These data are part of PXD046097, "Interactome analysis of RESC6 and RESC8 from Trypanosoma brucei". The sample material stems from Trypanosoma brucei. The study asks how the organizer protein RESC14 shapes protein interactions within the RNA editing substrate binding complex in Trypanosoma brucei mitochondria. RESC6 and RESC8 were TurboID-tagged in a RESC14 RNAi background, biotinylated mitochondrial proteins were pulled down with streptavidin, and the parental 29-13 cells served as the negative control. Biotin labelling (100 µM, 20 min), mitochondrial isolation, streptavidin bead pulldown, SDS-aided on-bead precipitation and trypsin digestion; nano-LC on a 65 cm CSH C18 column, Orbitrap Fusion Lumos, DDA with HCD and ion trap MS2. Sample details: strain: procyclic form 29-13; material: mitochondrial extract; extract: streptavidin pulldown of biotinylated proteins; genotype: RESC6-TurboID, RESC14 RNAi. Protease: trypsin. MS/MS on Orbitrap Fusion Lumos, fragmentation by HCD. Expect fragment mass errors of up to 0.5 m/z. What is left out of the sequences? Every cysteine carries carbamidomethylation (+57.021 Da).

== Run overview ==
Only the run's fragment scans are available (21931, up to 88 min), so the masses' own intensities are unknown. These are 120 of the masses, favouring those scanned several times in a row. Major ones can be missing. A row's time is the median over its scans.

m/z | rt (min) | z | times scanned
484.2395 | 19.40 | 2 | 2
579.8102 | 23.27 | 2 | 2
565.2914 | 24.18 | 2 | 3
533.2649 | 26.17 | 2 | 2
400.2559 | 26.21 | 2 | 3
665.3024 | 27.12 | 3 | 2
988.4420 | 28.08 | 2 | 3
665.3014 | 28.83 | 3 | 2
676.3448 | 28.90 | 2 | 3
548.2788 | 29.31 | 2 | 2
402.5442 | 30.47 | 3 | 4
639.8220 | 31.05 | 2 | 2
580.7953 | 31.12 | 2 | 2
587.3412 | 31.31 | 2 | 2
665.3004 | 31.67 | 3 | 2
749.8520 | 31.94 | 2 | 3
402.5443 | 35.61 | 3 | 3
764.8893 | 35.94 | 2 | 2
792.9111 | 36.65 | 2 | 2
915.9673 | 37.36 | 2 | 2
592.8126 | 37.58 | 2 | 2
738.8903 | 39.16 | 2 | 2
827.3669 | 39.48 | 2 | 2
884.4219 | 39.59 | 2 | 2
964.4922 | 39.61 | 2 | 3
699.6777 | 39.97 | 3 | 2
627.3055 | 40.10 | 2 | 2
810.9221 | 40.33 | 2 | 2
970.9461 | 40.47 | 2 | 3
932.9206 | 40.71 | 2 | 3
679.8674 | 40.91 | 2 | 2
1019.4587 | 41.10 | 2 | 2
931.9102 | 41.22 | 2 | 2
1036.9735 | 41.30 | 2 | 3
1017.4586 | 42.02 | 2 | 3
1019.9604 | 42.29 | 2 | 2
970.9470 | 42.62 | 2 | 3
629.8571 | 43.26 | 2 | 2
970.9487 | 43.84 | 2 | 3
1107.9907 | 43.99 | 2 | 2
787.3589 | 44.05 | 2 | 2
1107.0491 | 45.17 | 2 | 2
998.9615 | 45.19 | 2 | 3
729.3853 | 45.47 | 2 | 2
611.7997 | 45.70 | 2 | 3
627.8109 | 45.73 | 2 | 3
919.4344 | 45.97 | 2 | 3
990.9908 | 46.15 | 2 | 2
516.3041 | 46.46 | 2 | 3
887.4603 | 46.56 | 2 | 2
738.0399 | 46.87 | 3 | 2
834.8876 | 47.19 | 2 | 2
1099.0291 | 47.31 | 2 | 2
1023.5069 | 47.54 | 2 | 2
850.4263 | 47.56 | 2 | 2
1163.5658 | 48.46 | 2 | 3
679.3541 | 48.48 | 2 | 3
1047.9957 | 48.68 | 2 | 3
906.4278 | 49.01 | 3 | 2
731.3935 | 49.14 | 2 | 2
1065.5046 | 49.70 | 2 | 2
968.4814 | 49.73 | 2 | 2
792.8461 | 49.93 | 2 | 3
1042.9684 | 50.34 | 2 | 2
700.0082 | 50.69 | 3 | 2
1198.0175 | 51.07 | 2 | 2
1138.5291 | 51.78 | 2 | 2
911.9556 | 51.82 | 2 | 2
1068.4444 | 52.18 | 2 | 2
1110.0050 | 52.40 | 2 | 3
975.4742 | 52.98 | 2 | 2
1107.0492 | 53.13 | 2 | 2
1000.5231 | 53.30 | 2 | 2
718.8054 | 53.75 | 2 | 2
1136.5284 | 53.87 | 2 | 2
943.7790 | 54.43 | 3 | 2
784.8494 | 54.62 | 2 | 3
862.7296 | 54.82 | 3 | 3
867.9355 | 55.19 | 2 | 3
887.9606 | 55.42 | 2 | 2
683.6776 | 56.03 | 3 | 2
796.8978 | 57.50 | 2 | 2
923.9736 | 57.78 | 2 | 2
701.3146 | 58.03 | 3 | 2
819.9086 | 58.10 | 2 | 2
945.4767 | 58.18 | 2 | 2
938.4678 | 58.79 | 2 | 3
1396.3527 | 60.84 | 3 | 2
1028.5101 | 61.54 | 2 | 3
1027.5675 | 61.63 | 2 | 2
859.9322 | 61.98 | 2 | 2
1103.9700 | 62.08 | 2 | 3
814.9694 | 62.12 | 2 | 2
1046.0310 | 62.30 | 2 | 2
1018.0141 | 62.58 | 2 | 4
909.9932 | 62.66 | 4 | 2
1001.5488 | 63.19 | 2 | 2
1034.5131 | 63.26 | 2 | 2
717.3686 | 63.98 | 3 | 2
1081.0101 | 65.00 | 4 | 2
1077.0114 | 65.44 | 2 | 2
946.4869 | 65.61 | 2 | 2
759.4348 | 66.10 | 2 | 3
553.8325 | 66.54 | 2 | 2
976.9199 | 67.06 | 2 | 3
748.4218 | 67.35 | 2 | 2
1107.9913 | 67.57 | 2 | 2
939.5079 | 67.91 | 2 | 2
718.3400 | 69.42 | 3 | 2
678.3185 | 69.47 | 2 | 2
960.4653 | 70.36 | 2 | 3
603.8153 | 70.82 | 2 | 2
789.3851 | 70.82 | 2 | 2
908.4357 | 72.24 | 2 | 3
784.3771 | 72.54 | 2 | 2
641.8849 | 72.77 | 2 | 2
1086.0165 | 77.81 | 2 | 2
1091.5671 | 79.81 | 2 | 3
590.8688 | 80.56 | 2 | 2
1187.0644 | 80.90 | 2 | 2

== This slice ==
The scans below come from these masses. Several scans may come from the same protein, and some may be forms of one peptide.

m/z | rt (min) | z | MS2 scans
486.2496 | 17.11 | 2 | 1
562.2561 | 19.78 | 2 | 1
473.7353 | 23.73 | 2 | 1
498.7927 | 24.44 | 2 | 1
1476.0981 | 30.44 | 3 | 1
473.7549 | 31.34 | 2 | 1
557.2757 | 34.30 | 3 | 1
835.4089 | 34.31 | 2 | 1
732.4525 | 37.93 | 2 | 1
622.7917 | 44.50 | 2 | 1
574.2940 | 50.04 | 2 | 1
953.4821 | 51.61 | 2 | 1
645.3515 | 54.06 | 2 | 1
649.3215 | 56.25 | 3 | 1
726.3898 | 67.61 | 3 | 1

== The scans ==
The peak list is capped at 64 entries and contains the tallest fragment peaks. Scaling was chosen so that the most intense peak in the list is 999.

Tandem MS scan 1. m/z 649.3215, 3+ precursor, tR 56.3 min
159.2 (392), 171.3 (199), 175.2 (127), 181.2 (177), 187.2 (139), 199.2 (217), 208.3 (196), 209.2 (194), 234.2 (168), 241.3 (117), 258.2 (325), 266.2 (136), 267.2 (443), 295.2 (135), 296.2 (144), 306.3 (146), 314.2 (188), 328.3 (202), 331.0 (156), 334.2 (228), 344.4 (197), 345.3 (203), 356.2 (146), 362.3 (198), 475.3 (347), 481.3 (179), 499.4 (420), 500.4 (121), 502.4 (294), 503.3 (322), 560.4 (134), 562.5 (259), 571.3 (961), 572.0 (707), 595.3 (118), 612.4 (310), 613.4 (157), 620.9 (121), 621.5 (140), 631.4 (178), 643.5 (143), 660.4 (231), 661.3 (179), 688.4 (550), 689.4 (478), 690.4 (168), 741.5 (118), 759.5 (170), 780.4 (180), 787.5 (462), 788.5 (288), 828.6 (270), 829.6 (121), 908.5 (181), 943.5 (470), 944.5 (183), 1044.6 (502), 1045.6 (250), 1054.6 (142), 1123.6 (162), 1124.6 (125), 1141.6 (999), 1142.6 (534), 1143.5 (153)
Sequence: QPFFWVPTDSELHQSK
Confidence: high, 99%
Runners-up: none
Source protein: Prolyl endopeptidase-like (Tb07.26A24.30, Q57XB0)
Interpreted peaks: y2 +SK (234.2), y3 +Q (362.3), y4 +H (499.4), y5 +L (612.4), y6 +E (741.5), y7 +S (828.6), y8 +D (943.5), y9 +T (1044.6), y10 +P (1141.6), y10++ (571.3), y11++ +V (620.9), y13++ +FW (787.5), y4-H2O (481.3), y10-H2O (1123.6), y10-H2O++ (562.5), b2-H2O (208.3), b3-NH3 (356.2), b4-NH3 (503.3), b5-H2O (688.4), a3 or y3-NH3 (345.3), b4-H2O or b8++ (502.4), precursor-H2O+++ (643.5), imm(W) (159.2), y4 13C (500.4), y5 13C (613.4), y7 13C (829.6), y8 13C (944.5), y9 13C (1045.6), y10-H2O 13C (1124.6), y10 13C (1142.6)

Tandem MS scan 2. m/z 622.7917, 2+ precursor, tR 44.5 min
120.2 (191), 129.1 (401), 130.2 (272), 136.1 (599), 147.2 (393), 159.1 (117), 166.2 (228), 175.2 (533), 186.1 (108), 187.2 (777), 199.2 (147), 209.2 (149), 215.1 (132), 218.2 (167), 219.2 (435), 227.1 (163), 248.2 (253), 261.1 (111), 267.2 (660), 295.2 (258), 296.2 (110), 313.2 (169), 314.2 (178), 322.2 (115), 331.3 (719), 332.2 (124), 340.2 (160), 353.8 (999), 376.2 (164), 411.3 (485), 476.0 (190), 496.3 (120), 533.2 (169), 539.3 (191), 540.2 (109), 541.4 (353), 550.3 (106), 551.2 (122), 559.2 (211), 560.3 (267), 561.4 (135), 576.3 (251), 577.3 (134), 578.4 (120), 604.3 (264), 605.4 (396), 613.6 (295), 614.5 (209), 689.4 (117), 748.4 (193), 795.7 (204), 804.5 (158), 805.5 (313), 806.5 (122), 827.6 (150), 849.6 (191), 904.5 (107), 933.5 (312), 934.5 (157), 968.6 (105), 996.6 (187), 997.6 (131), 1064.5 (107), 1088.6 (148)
Sequence: YMEDLFDRR
Confidence: high, 99%
Runners-up: none
Source protein: Prolyl endopeptidase-like (Tb07.26A24.30, Q57XB0)
Interpreted peaks: y1 +R (175.2), y2 +R (331.3), y5++ +LFD (353.8), y6++ +D (411.3), y7++ +E (476.0), y8++ +M (541.4), b2 +YM (295.2), b4 +ED (539.3), y2-H2O (313.2), y2-NH3 (314.2), y4-NH3 (576.3), y5-NH3 (689.4), y8-NH3 (1064.5), a2 (267.2), imm(F) (120.2)

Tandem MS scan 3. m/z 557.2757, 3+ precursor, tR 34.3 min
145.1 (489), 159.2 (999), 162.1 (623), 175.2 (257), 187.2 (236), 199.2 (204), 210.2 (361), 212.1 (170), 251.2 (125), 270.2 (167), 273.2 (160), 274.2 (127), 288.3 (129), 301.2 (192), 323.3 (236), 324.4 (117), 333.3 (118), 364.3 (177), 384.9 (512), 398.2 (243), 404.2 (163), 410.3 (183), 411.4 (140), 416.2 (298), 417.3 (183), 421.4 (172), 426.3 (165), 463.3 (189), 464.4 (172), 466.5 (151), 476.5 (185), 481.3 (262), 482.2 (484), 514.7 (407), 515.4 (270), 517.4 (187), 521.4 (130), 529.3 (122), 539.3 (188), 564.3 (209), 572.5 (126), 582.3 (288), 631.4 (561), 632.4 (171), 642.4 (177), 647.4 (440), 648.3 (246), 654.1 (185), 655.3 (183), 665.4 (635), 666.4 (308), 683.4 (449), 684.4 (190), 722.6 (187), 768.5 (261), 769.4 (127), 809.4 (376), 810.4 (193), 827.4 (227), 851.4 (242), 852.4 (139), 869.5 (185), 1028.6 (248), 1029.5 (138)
Sequence: LLHYDPYHNINDR
Confidence: high, 99%
Runners-up: none
Source protein: Prolyl endopeptidase-like (Tb07.26A24.30, Q57XB0)
Interpreted peaks: y1 +R (175.2), y3 +ND (404.2), y4 +I (517.4), y5 +N (631.4), y6 +H (768.5), y6++ (384.9), y7++ +Y (466.5), y8 +P (1028.6), y8++ (514.7), y9++ +D (572.5), y10++ +Y (654.1), y11++ +H (722.6), y11+++ (482.2), b3 +LLH (364.3), b5 +YD (642.4), y2-NH3 (273.2), a2 (199.2), y5 13C (632.4), y6 13C (769.4), y8 13C (1029.5)

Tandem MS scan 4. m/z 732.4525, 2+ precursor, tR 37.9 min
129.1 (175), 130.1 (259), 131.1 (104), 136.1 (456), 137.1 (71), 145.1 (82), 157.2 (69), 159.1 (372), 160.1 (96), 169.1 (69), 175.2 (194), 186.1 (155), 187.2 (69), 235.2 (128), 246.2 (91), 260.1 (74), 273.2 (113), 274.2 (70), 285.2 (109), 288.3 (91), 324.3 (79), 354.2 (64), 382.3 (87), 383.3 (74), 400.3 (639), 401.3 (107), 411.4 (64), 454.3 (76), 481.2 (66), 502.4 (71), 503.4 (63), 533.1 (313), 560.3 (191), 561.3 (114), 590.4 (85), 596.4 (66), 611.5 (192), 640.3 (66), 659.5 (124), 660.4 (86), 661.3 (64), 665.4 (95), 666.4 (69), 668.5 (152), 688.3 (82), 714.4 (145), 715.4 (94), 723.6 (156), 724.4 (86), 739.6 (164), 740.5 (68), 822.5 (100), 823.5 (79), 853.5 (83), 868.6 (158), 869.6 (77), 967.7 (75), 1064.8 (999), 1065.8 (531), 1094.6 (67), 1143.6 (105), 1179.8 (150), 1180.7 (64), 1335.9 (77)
Sequence: KGVDPVEKPLILR
Confidence: high, 99%
Runners-up: none
Source protein: Prolyl endopeptidase-like (Tb07.26A24.30, Q57XB0)
Interpreted peaks: y1 +R (175.2), y2 +L (288.3), y5 +PLI (611.5), y6 +K (739.6), y7 +E (868.6), y8 +V (967.7), y9 +P (1064.8), y9++ (533.1), y10 +D (1179.8), y10++ (590.4), y12 +GV (1335.9), y12++ (668.5), b2 +KG (186.1), b3 +V (285.2), b4 +D (400.3), b6 +PV (596.4), b8 +EK (853.5), y1-H2O (157.2), y12-H2O++ (659.5), b2-NH3 (169.1), b4-H2O (382.3), precursor-H2O++ (723.6), y6 13C (740.5), y7 13C (869.6), y9 13C (1065.8), y10 13C (1180.7)

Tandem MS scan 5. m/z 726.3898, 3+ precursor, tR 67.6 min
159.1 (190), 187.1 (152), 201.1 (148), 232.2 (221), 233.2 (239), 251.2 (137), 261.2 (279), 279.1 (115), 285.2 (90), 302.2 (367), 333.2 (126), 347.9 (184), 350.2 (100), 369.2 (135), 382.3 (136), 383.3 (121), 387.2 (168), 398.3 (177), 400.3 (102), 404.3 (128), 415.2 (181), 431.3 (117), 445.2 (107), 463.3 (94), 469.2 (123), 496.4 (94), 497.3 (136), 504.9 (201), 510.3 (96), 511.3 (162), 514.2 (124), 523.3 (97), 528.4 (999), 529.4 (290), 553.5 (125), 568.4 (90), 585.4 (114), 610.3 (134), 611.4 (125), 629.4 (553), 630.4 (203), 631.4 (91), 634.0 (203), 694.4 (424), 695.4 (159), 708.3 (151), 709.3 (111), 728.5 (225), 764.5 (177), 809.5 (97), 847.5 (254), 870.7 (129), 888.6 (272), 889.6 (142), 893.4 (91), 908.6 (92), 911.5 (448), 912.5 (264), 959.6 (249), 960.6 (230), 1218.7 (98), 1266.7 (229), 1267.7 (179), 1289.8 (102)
Sequence: ADDLVIHFPPLACVTPGLNK
Confidence: high, 99%
Runners-up: none
Source protein: Prolyl endopeptidase-like (Tb07.26A24.30, Q57XB0)
Interpreted peaks: y2 +NK (261.2), y4 +GL (431.3), y5 +P (528.4), y6 +T (629.4), y7 +V (728.5), y8 +C (888.6), y9 +A (959.6), y11++ +PL (585.4), y12 +P (1266.7), y12++ (634.0), b2 +AD (187.1), b3 +D (302.2), b4 +L (415.2), b5 +V (514.2), b7 +IH (764.5), b8 +F (911.5), b9++ +P (504.9), b10++ +P (553.5), b11 +L (1218.7), b12 +A (1289.8), y5-H2O (510.3), y5-NH3 (511.3), a2 (159.1), a4 (387.2), b8-H2O or b17-H2O++ (893.4), y5 13C (529.4), y6 13C (630.4), y8 13C (889.6), b8 13C (912.5), y12 13C (1267.7)

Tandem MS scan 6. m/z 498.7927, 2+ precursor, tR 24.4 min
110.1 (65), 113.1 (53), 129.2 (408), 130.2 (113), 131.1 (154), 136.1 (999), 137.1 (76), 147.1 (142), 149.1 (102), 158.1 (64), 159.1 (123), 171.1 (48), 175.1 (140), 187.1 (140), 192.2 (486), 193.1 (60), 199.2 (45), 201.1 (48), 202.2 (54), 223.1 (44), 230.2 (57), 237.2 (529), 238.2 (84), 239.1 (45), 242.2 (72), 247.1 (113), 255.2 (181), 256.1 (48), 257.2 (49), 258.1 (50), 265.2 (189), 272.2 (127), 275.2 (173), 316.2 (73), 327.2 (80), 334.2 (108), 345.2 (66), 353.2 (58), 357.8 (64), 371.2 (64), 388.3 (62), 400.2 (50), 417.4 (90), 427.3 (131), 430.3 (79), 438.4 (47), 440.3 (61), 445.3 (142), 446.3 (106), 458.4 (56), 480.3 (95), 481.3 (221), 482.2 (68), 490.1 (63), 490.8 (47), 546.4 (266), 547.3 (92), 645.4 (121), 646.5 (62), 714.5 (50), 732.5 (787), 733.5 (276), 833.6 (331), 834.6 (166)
Sequence: YTSVTGLKK
Confidence: high, 99%
Runners-up: none
Source protein: Uncharacterized protein (Tb07.26A24.630, Q57X78)
Interpreted peaks: y1 +K (147.1), y2 +K (275.2), y3 +L (388.3), y4 +G (445.3), y4++ (223.1), y5 +T (546.4), y6 +V (645.4), y7 +S (732.5), y8 +T (833.6), y8++ (417.4), b2 +YT (265.2), y1-H2O (129.2), y2-H2O (257.2), y2-NH3 (258.1), y3-NH3 (371.2), y4-H2O (427.3), y7-H2O (714.5), b2-H2O (247.1), b3-H2O (334.2), a2 (237.2), y5 13C (547.3), y6 13C (646.5), y7 13C (733.5), y8 13C (834.6)

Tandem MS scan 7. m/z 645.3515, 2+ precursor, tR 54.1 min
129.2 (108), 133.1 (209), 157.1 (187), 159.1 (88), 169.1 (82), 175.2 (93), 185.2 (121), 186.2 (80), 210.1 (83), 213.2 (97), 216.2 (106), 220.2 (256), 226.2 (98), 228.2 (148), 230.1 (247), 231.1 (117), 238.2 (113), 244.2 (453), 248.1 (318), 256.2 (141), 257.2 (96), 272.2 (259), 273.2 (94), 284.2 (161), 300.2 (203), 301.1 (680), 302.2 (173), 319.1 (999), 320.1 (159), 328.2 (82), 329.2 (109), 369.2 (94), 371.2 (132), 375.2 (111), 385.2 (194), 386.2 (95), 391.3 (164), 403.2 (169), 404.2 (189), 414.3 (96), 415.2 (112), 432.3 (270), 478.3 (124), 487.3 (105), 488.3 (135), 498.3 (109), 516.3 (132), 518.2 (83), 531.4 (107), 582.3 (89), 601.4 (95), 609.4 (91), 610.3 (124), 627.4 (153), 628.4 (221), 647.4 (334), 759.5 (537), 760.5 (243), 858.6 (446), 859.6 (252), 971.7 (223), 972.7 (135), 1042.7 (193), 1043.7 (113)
Sequence: CSALVLPASFPK
Confidence: high, 99%
Runners-up: none
Source protein: Prolyl endopeptidase-like (Tb07.26A24.30, Q57XB0)
Interpreted peaks: y2 +PK (244.2), y3 +F (391.3), y4 +S (478.3), y7 +LPA (759.5), y8 +V (858.6), y9 +L (971.7), y10 +A (1042.7), b2 +CS (248.1), b3 +A (319.1), b4 +L (432.3), b5 +V (531.4), y1-H2O (129.2), y2-H2O (226.2), y6-H2O (628.4), b2-H2O (230.1), b3-H2O (301.1), b4-H2O (414.3), a1 (133.1), a2 (220.2), a4 (404.2), y7 13C (760.5), y8 13C (859.6), y9 13C (972.7), y10 13C (1043.7)

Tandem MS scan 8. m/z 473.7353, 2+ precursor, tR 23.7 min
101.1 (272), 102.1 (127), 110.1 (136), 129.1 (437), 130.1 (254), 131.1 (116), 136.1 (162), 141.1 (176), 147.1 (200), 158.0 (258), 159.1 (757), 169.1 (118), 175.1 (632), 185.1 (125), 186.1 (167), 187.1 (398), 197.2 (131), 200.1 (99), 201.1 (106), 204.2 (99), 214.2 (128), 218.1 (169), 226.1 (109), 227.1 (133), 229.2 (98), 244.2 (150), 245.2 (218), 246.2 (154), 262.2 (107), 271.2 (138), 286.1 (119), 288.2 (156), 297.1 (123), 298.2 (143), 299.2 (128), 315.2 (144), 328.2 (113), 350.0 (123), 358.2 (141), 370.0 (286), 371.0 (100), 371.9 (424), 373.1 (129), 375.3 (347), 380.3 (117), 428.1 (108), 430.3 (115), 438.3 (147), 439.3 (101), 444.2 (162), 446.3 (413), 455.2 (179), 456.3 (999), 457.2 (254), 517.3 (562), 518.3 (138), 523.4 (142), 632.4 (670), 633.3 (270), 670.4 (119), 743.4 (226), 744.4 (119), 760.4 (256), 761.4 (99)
Sequence: DAQDAASLR
Confidence: high, 99%
Runners-up: none
Source protein: Uncharacterized protein (Tb07.26A24.630, Q57X78)
Interpreted peaks: y1 +R (175.1), y2 +L (288.2), y3 +S (375.3), y4 +A (446.3), y5 +A (517.3), y6 +D (632.4), y7 +Q (760.4), b2 +DA (187.1), b3 +Q (315.2), y2-NH3 (271.2), y3-NH3 (358.2), y7-NH3 (743.4), b2-H2O (169.1), b3-H2O (297.1), b3-NH3 (298.2), a2 (159.1), y5 13C (518.3), y6 13C (633.3), y7-NH3 13C (744.4), y7 13C (761.4)

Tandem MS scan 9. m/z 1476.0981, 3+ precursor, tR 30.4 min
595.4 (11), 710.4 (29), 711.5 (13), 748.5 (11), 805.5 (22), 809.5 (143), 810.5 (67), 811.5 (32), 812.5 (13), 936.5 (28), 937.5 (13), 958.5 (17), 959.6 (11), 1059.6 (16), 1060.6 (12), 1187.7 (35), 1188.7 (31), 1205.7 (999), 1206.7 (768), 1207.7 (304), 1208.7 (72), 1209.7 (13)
Sequence: no confident match

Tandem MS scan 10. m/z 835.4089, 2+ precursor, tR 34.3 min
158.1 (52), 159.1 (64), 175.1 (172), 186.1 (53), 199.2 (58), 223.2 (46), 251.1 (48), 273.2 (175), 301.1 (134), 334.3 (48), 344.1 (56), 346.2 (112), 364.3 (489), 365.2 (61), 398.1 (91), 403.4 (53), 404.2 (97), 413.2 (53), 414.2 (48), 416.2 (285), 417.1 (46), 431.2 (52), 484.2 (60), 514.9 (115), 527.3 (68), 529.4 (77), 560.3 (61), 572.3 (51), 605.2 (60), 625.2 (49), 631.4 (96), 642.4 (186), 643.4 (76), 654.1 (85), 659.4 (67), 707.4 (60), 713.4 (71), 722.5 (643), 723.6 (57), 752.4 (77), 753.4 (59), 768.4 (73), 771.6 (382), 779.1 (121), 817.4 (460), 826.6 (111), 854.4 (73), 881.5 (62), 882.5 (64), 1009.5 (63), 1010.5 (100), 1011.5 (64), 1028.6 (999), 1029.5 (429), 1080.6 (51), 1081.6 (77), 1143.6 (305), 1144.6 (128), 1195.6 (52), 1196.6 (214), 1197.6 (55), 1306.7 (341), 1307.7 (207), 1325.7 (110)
Same neutral mass as scan 3, in a different charge state and at about the same time. Shared peaks include that scan's y3, y5, y6, y8, y8++, y9++, y10++ and y11++.
Sequence: LLHYDPYHNINDR
Confidence: high, 99%
Runners-up: none
Source protein: Prolyl endopeptidase-like (Tb07.26A24.30, Q57XB0)
Interpreted peaks: y1 +R (175.1), y3 +ND (404.2), y5 +NI (631.4), y6 +H (768.4), y8 +PY (1028.6), y8++ (514.9), y9 +D (1143.6), y9++ (572.3), y10 +Y (1306.7), y10++ (654.1), y11++ +H (722.5), y12++ +L (779.1), b3 +LLH (364.3), b4 +Y (527.3), b5 +D (642.4), y1-NH3 (158.1), y2-NH3 (273.2), y8-H2O (1010.5), y11-H2O++ (713.4), b3-H2O (346.2), a2 (199.2), precursor-H2O++ (826.6), b3 13C (365.2), b5 13C (643.4), y8 13C (1029.5), y9 13C (1144.6), y10 13C (1307.7)

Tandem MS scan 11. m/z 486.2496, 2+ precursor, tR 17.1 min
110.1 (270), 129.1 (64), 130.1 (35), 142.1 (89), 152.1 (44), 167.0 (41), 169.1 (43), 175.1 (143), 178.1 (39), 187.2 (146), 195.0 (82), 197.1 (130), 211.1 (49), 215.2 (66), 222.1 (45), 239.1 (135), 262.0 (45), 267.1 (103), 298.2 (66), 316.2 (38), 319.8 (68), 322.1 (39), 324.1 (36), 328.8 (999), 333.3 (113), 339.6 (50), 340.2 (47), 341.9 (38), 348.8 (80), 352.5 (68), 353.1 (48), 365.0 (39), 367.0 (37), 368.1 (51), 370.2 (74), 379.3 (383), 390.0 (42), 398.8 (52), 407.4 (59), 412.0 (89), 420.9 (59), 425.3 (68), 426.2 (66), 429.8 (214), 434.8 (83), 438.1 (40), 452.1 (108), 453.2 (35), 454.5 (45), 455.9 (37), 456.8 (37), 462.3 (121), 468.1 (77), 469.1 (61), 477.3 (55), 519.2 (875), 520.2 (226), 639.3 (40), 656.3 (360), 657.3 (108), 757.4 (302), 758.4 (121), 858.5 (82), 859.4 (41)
Sequence: LTTHGEASR
Confidence: high, 99%
Runners-up: none
Source protein: Uncharacterized protein (Tb07.26A24.630, Q57X78)
Interpreted peaks: y1 +R (175.1), y3 +AS (333.3), y4 +E (462.3), y5 +G (519.2), y6 +H (656.3), y6++ (328.8), y7 +T (757.4), y7++ (379.3), y8 +T (858.5), y8++ (429.8), b2 +LT (215.2), b2-H2O (197.1), b3-H2O (298.2), a2 (187.2), a4 (425.3), precursor-H2O++ (477.3), imm(H) (110.1), y5 13C (520.2), y6 13C (657.3), y7 13C (758.4), y8 13C (859.4)

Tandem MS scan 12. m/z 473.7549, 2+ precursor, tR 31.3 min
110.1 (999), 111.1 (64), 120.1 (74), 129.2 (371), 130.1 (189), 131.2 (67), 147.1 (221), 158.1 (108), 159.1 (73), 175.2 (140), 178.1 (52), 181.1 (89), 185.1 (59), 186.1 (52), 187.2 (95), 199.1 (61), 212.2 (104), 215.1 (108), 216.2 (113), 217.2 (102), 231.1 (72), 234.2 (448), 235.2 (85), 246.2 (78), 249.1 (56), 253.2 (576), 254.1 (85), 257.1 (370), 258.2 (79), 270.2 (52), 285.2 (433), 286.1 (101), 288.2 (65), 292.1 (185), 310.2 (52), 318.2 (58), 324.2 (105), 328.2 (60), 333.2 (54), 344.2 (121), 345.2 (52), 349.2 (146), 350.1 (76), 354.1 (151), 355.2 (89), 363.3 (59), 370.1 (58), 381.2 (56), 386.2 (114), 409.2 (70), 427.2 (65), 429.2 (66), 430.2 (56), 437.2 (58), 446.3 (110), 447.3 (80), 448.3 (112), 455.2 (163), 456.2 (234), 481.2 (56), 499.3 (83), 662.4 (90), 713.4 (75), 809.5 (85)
Sequence: HFTLVDSK
Confidence: high, 99%
Runners-up: none
Source protein: Prolyl endopeptidase-like (Tb07.26A24.30, Q57XB0)
Interpreted peaks: y1 +K (147.1), y2 +S (234.2), y3 +D (349.2), y4 +V (448.3), y6 +TL (662.4), y7 +F (809.5), b2 +HF (285.2), b3 +T (386.2), b4 +L (499.3), b6 +VD (713.4), y1-H2O (129.2), y2-H2O (216.2), b4-H2O (481.2), a2 (257.1), imm(F) (120.1)

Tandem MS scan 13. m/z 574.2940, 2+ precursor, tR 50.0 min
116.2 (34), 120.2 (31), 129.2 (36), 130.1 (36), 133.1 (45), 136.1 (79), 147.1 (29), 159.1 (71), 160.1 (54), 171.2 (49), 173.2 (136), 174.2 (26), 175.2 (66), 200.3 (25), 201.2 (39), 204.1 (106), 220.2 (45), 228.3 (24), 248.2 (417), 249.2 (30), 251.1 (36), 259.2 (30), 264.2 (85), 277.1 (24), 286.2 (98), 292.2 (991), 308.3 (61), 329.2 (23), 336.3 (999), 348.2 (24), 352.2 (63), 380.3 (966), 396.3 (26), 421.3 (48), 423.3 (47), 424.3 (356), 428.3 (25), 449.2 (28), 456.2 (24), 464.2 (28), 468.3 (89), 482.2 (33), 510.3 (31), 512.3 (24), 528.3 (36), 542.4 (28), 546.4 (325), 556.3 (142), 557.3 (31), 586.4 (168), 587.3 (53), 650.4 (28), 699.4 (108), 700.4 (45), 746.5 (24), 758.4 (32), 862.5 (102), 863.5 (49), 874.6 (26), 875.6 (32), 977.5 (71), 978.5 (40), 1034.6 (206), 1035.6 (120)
Sequence: IGDYIYFTR
Confidence: fairly high, 90%
Runners-up: none
Source protein: Prolyl endopeptidase-like (Tb07.26A24.30, Q57XB0)
Interpreted peaks: y1 +R (175.2), y3 +FT (423.3), y4 +Y (586.4), y5 +I (699.4), y6 +Y (862.5), y7 +D (977.5), y8 +G (1034.6), b2 +IG (171.2), b3 +D (286.2), b4 +Y (449.2), y2-NH3 (259.2), a4 (421.3), imm(F) (120.2), imm(Y) (136.1), y4 13C (587.3), y5 13C (700.4), y6 13C (863.5), y7 13C (978.5), y8 13C (1035.6)

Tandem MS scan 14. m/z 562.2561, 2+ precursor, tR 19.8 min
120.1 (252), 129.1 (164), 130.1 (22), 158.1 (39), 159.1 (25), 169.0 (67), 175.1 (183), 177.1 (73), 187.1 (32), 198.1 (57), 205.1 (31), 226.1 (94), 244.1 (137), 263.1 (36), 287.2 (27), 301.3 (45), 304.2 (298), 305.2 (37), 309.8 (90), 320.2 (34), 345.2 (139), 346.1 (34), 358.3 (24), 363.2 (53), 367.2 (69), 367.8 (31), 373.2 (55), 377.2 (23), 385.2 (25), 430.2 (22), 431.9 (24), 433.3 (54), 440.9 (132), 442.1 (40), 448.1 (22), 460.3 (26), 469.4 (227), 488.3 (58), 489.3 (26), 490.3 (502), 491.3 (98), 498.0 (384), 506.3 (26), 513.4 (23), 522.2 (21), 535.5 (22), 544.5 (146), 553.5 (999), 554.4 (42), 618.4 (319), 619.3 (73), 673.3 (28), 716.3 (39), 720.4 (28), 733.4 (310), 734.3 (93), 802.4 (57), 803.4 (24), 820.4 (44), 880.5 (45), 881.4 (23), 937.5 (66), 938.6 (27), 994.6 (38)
Sequence: EGGFDKGEER
Confidence: high, 99%
Runners-up: none
Source protein: Prolyl endopeptidase-like (Tb07.26A24.30, Q57XB0)
Interpreted peaks: y1 +R (175.1), y2 +E (304.2), y3 +E (433.3), y4 +G (490.3), y5 +K (618.4), y5++ (309.8), y6 +D (733.4), y6++ (367.2), y7 +F (880.5), y7++ (440.9), y8 +G (937.5), y8++ (469.4), y9 +G (994.6), y9++ (498.0), b2 +EG (187.1), b3 +G (244.1), b5 +FD (506.3), b8 +KGE (820.4), y1-NH3 (158.1), y2-NH3 (287.2), y6-NH3 (716.3), b2-H2O (169.0), b3-H2O (226.1), b4-H2O (373.2), b7-H2O (673.3), b8-H2O (802.4), a4 (363.2), precursor-H2O++ (553.5), imm(F) (120.1), y4 13C (491.3), y5 13C (619.3), y6 13C (734.3), y7 13C (881.4), y8 13C (938.6)

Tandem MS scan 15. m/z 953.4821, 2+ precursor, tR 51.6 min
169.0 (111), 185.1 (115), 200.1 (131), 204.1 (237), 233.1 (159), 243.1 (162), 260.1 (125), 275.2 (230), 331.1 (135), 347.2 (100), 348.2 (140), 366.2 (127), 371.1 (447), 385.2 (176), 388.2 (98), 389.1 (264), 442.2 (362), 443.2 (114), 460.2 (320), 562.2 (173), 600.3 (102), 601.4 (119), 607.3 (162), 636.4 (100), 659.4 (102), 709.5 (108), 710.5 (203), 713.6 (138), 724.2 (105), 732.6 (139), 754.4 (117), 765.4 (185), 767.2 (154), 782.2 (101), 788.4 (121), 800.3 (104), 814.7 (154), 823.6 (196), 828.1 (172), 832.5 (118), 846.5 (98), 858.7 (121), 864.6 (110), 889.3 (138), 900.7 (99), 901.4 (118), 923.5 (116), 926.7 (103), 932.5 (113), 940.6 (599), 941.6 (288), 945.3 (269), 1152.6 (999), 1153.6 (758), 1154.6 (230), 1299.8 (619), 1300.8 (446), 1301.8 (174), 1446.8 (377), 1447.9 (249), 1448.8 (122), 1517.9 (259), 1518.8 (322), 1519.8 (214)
Sequence: EMQAFFPDARPVEIAGK
Confidence: high, 99%
Runners-up: none
Source protein: Prolyl endopeptidase-like (Tb07.26A24.30, Q57XB0)
Interpreted peaks: y2 +GK (204.1), y3 +A (275.2), y4 +I (388.2), y7 +PVE (713.6), y9 +AR (940.6), y11 +PD (1152.6), y12 +F (1299.8), y13 +F (1446.8), y14 +A (1517.9), y15++ +Q (823.6), b3 +EMQ (389.1), b4 +A (460.2), b5 +F (607.3), b6 +F (754.4), b13 (1518.8), b2-H2O (243.1), b3-H2O (371.1), b4-H2O (442.2), a2 (233.1), y9 13C (941.6), y11 13C (1153.6), y12 13C (1300.8), y13 13C (1447.9), b13 13C (1519.8)

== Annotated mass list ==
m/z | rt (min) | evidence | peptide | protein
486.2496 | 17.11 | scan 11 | LTTHGEASR | Tb07.26A24.630
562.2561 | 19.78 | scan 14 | EGGFDKGEER | Tb07.26A24.30
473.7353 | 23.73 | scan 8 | DAQDAASLR | Tb07.26A24.630
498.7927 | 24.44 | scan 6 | YTSVTGLKK | Tb07.26A24.630
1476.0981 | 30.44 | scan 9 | unknown | -
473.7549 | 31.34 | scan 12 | HFTLVDSK | Tb07.26A24.30
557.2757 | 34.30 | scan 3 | LLHYDPYHNINDR | Tb07.26A24.30
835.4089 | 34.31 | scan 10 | LLHYDPYHNINDR | Tb07.26A24.30
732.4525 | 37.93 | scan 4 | KGVDPVEKPLILR | Tb07.26A24.30
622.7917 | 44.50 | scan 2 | YMEDLFDRR | Tb07.26A24.30
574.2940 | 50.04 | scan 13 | IGDYIYFTR | Tb07.26A24.30
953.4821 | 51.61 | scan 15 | EMQAFFPDARPVEIAGK | Tb07.26A24.30
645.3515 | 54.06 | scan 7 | CSALVLPASFPK | Tb07.26A24.30
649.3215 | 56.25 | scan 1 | QPFFWVPTDSELHQSK | Tb07.26A24.30
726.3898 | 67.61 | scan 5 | ADDLVIHFPPLACVTPGLNK | Tb07.26A24.30

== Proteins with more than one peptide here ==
- Scans 1, 2, 3, 4, 5, 7, 10, 12, 13, 14 and 15: 10 peptides of Prolyl endopeptidase-like (Tb07.26A24.30, Q57XB0). These scans cover residues 64-72, 83-90, 114-132, 293-304, 308-324, 422-441, 691-703, 739-751 and 848-863 of its 904 residues.
- Scans 6, 8 and 11: 3 peptides of Uncharacterized protein (Tb07.26A24.630, Q57X78). These scans cover residues 81-89, 137-145 and 257-265 of its 275 residues.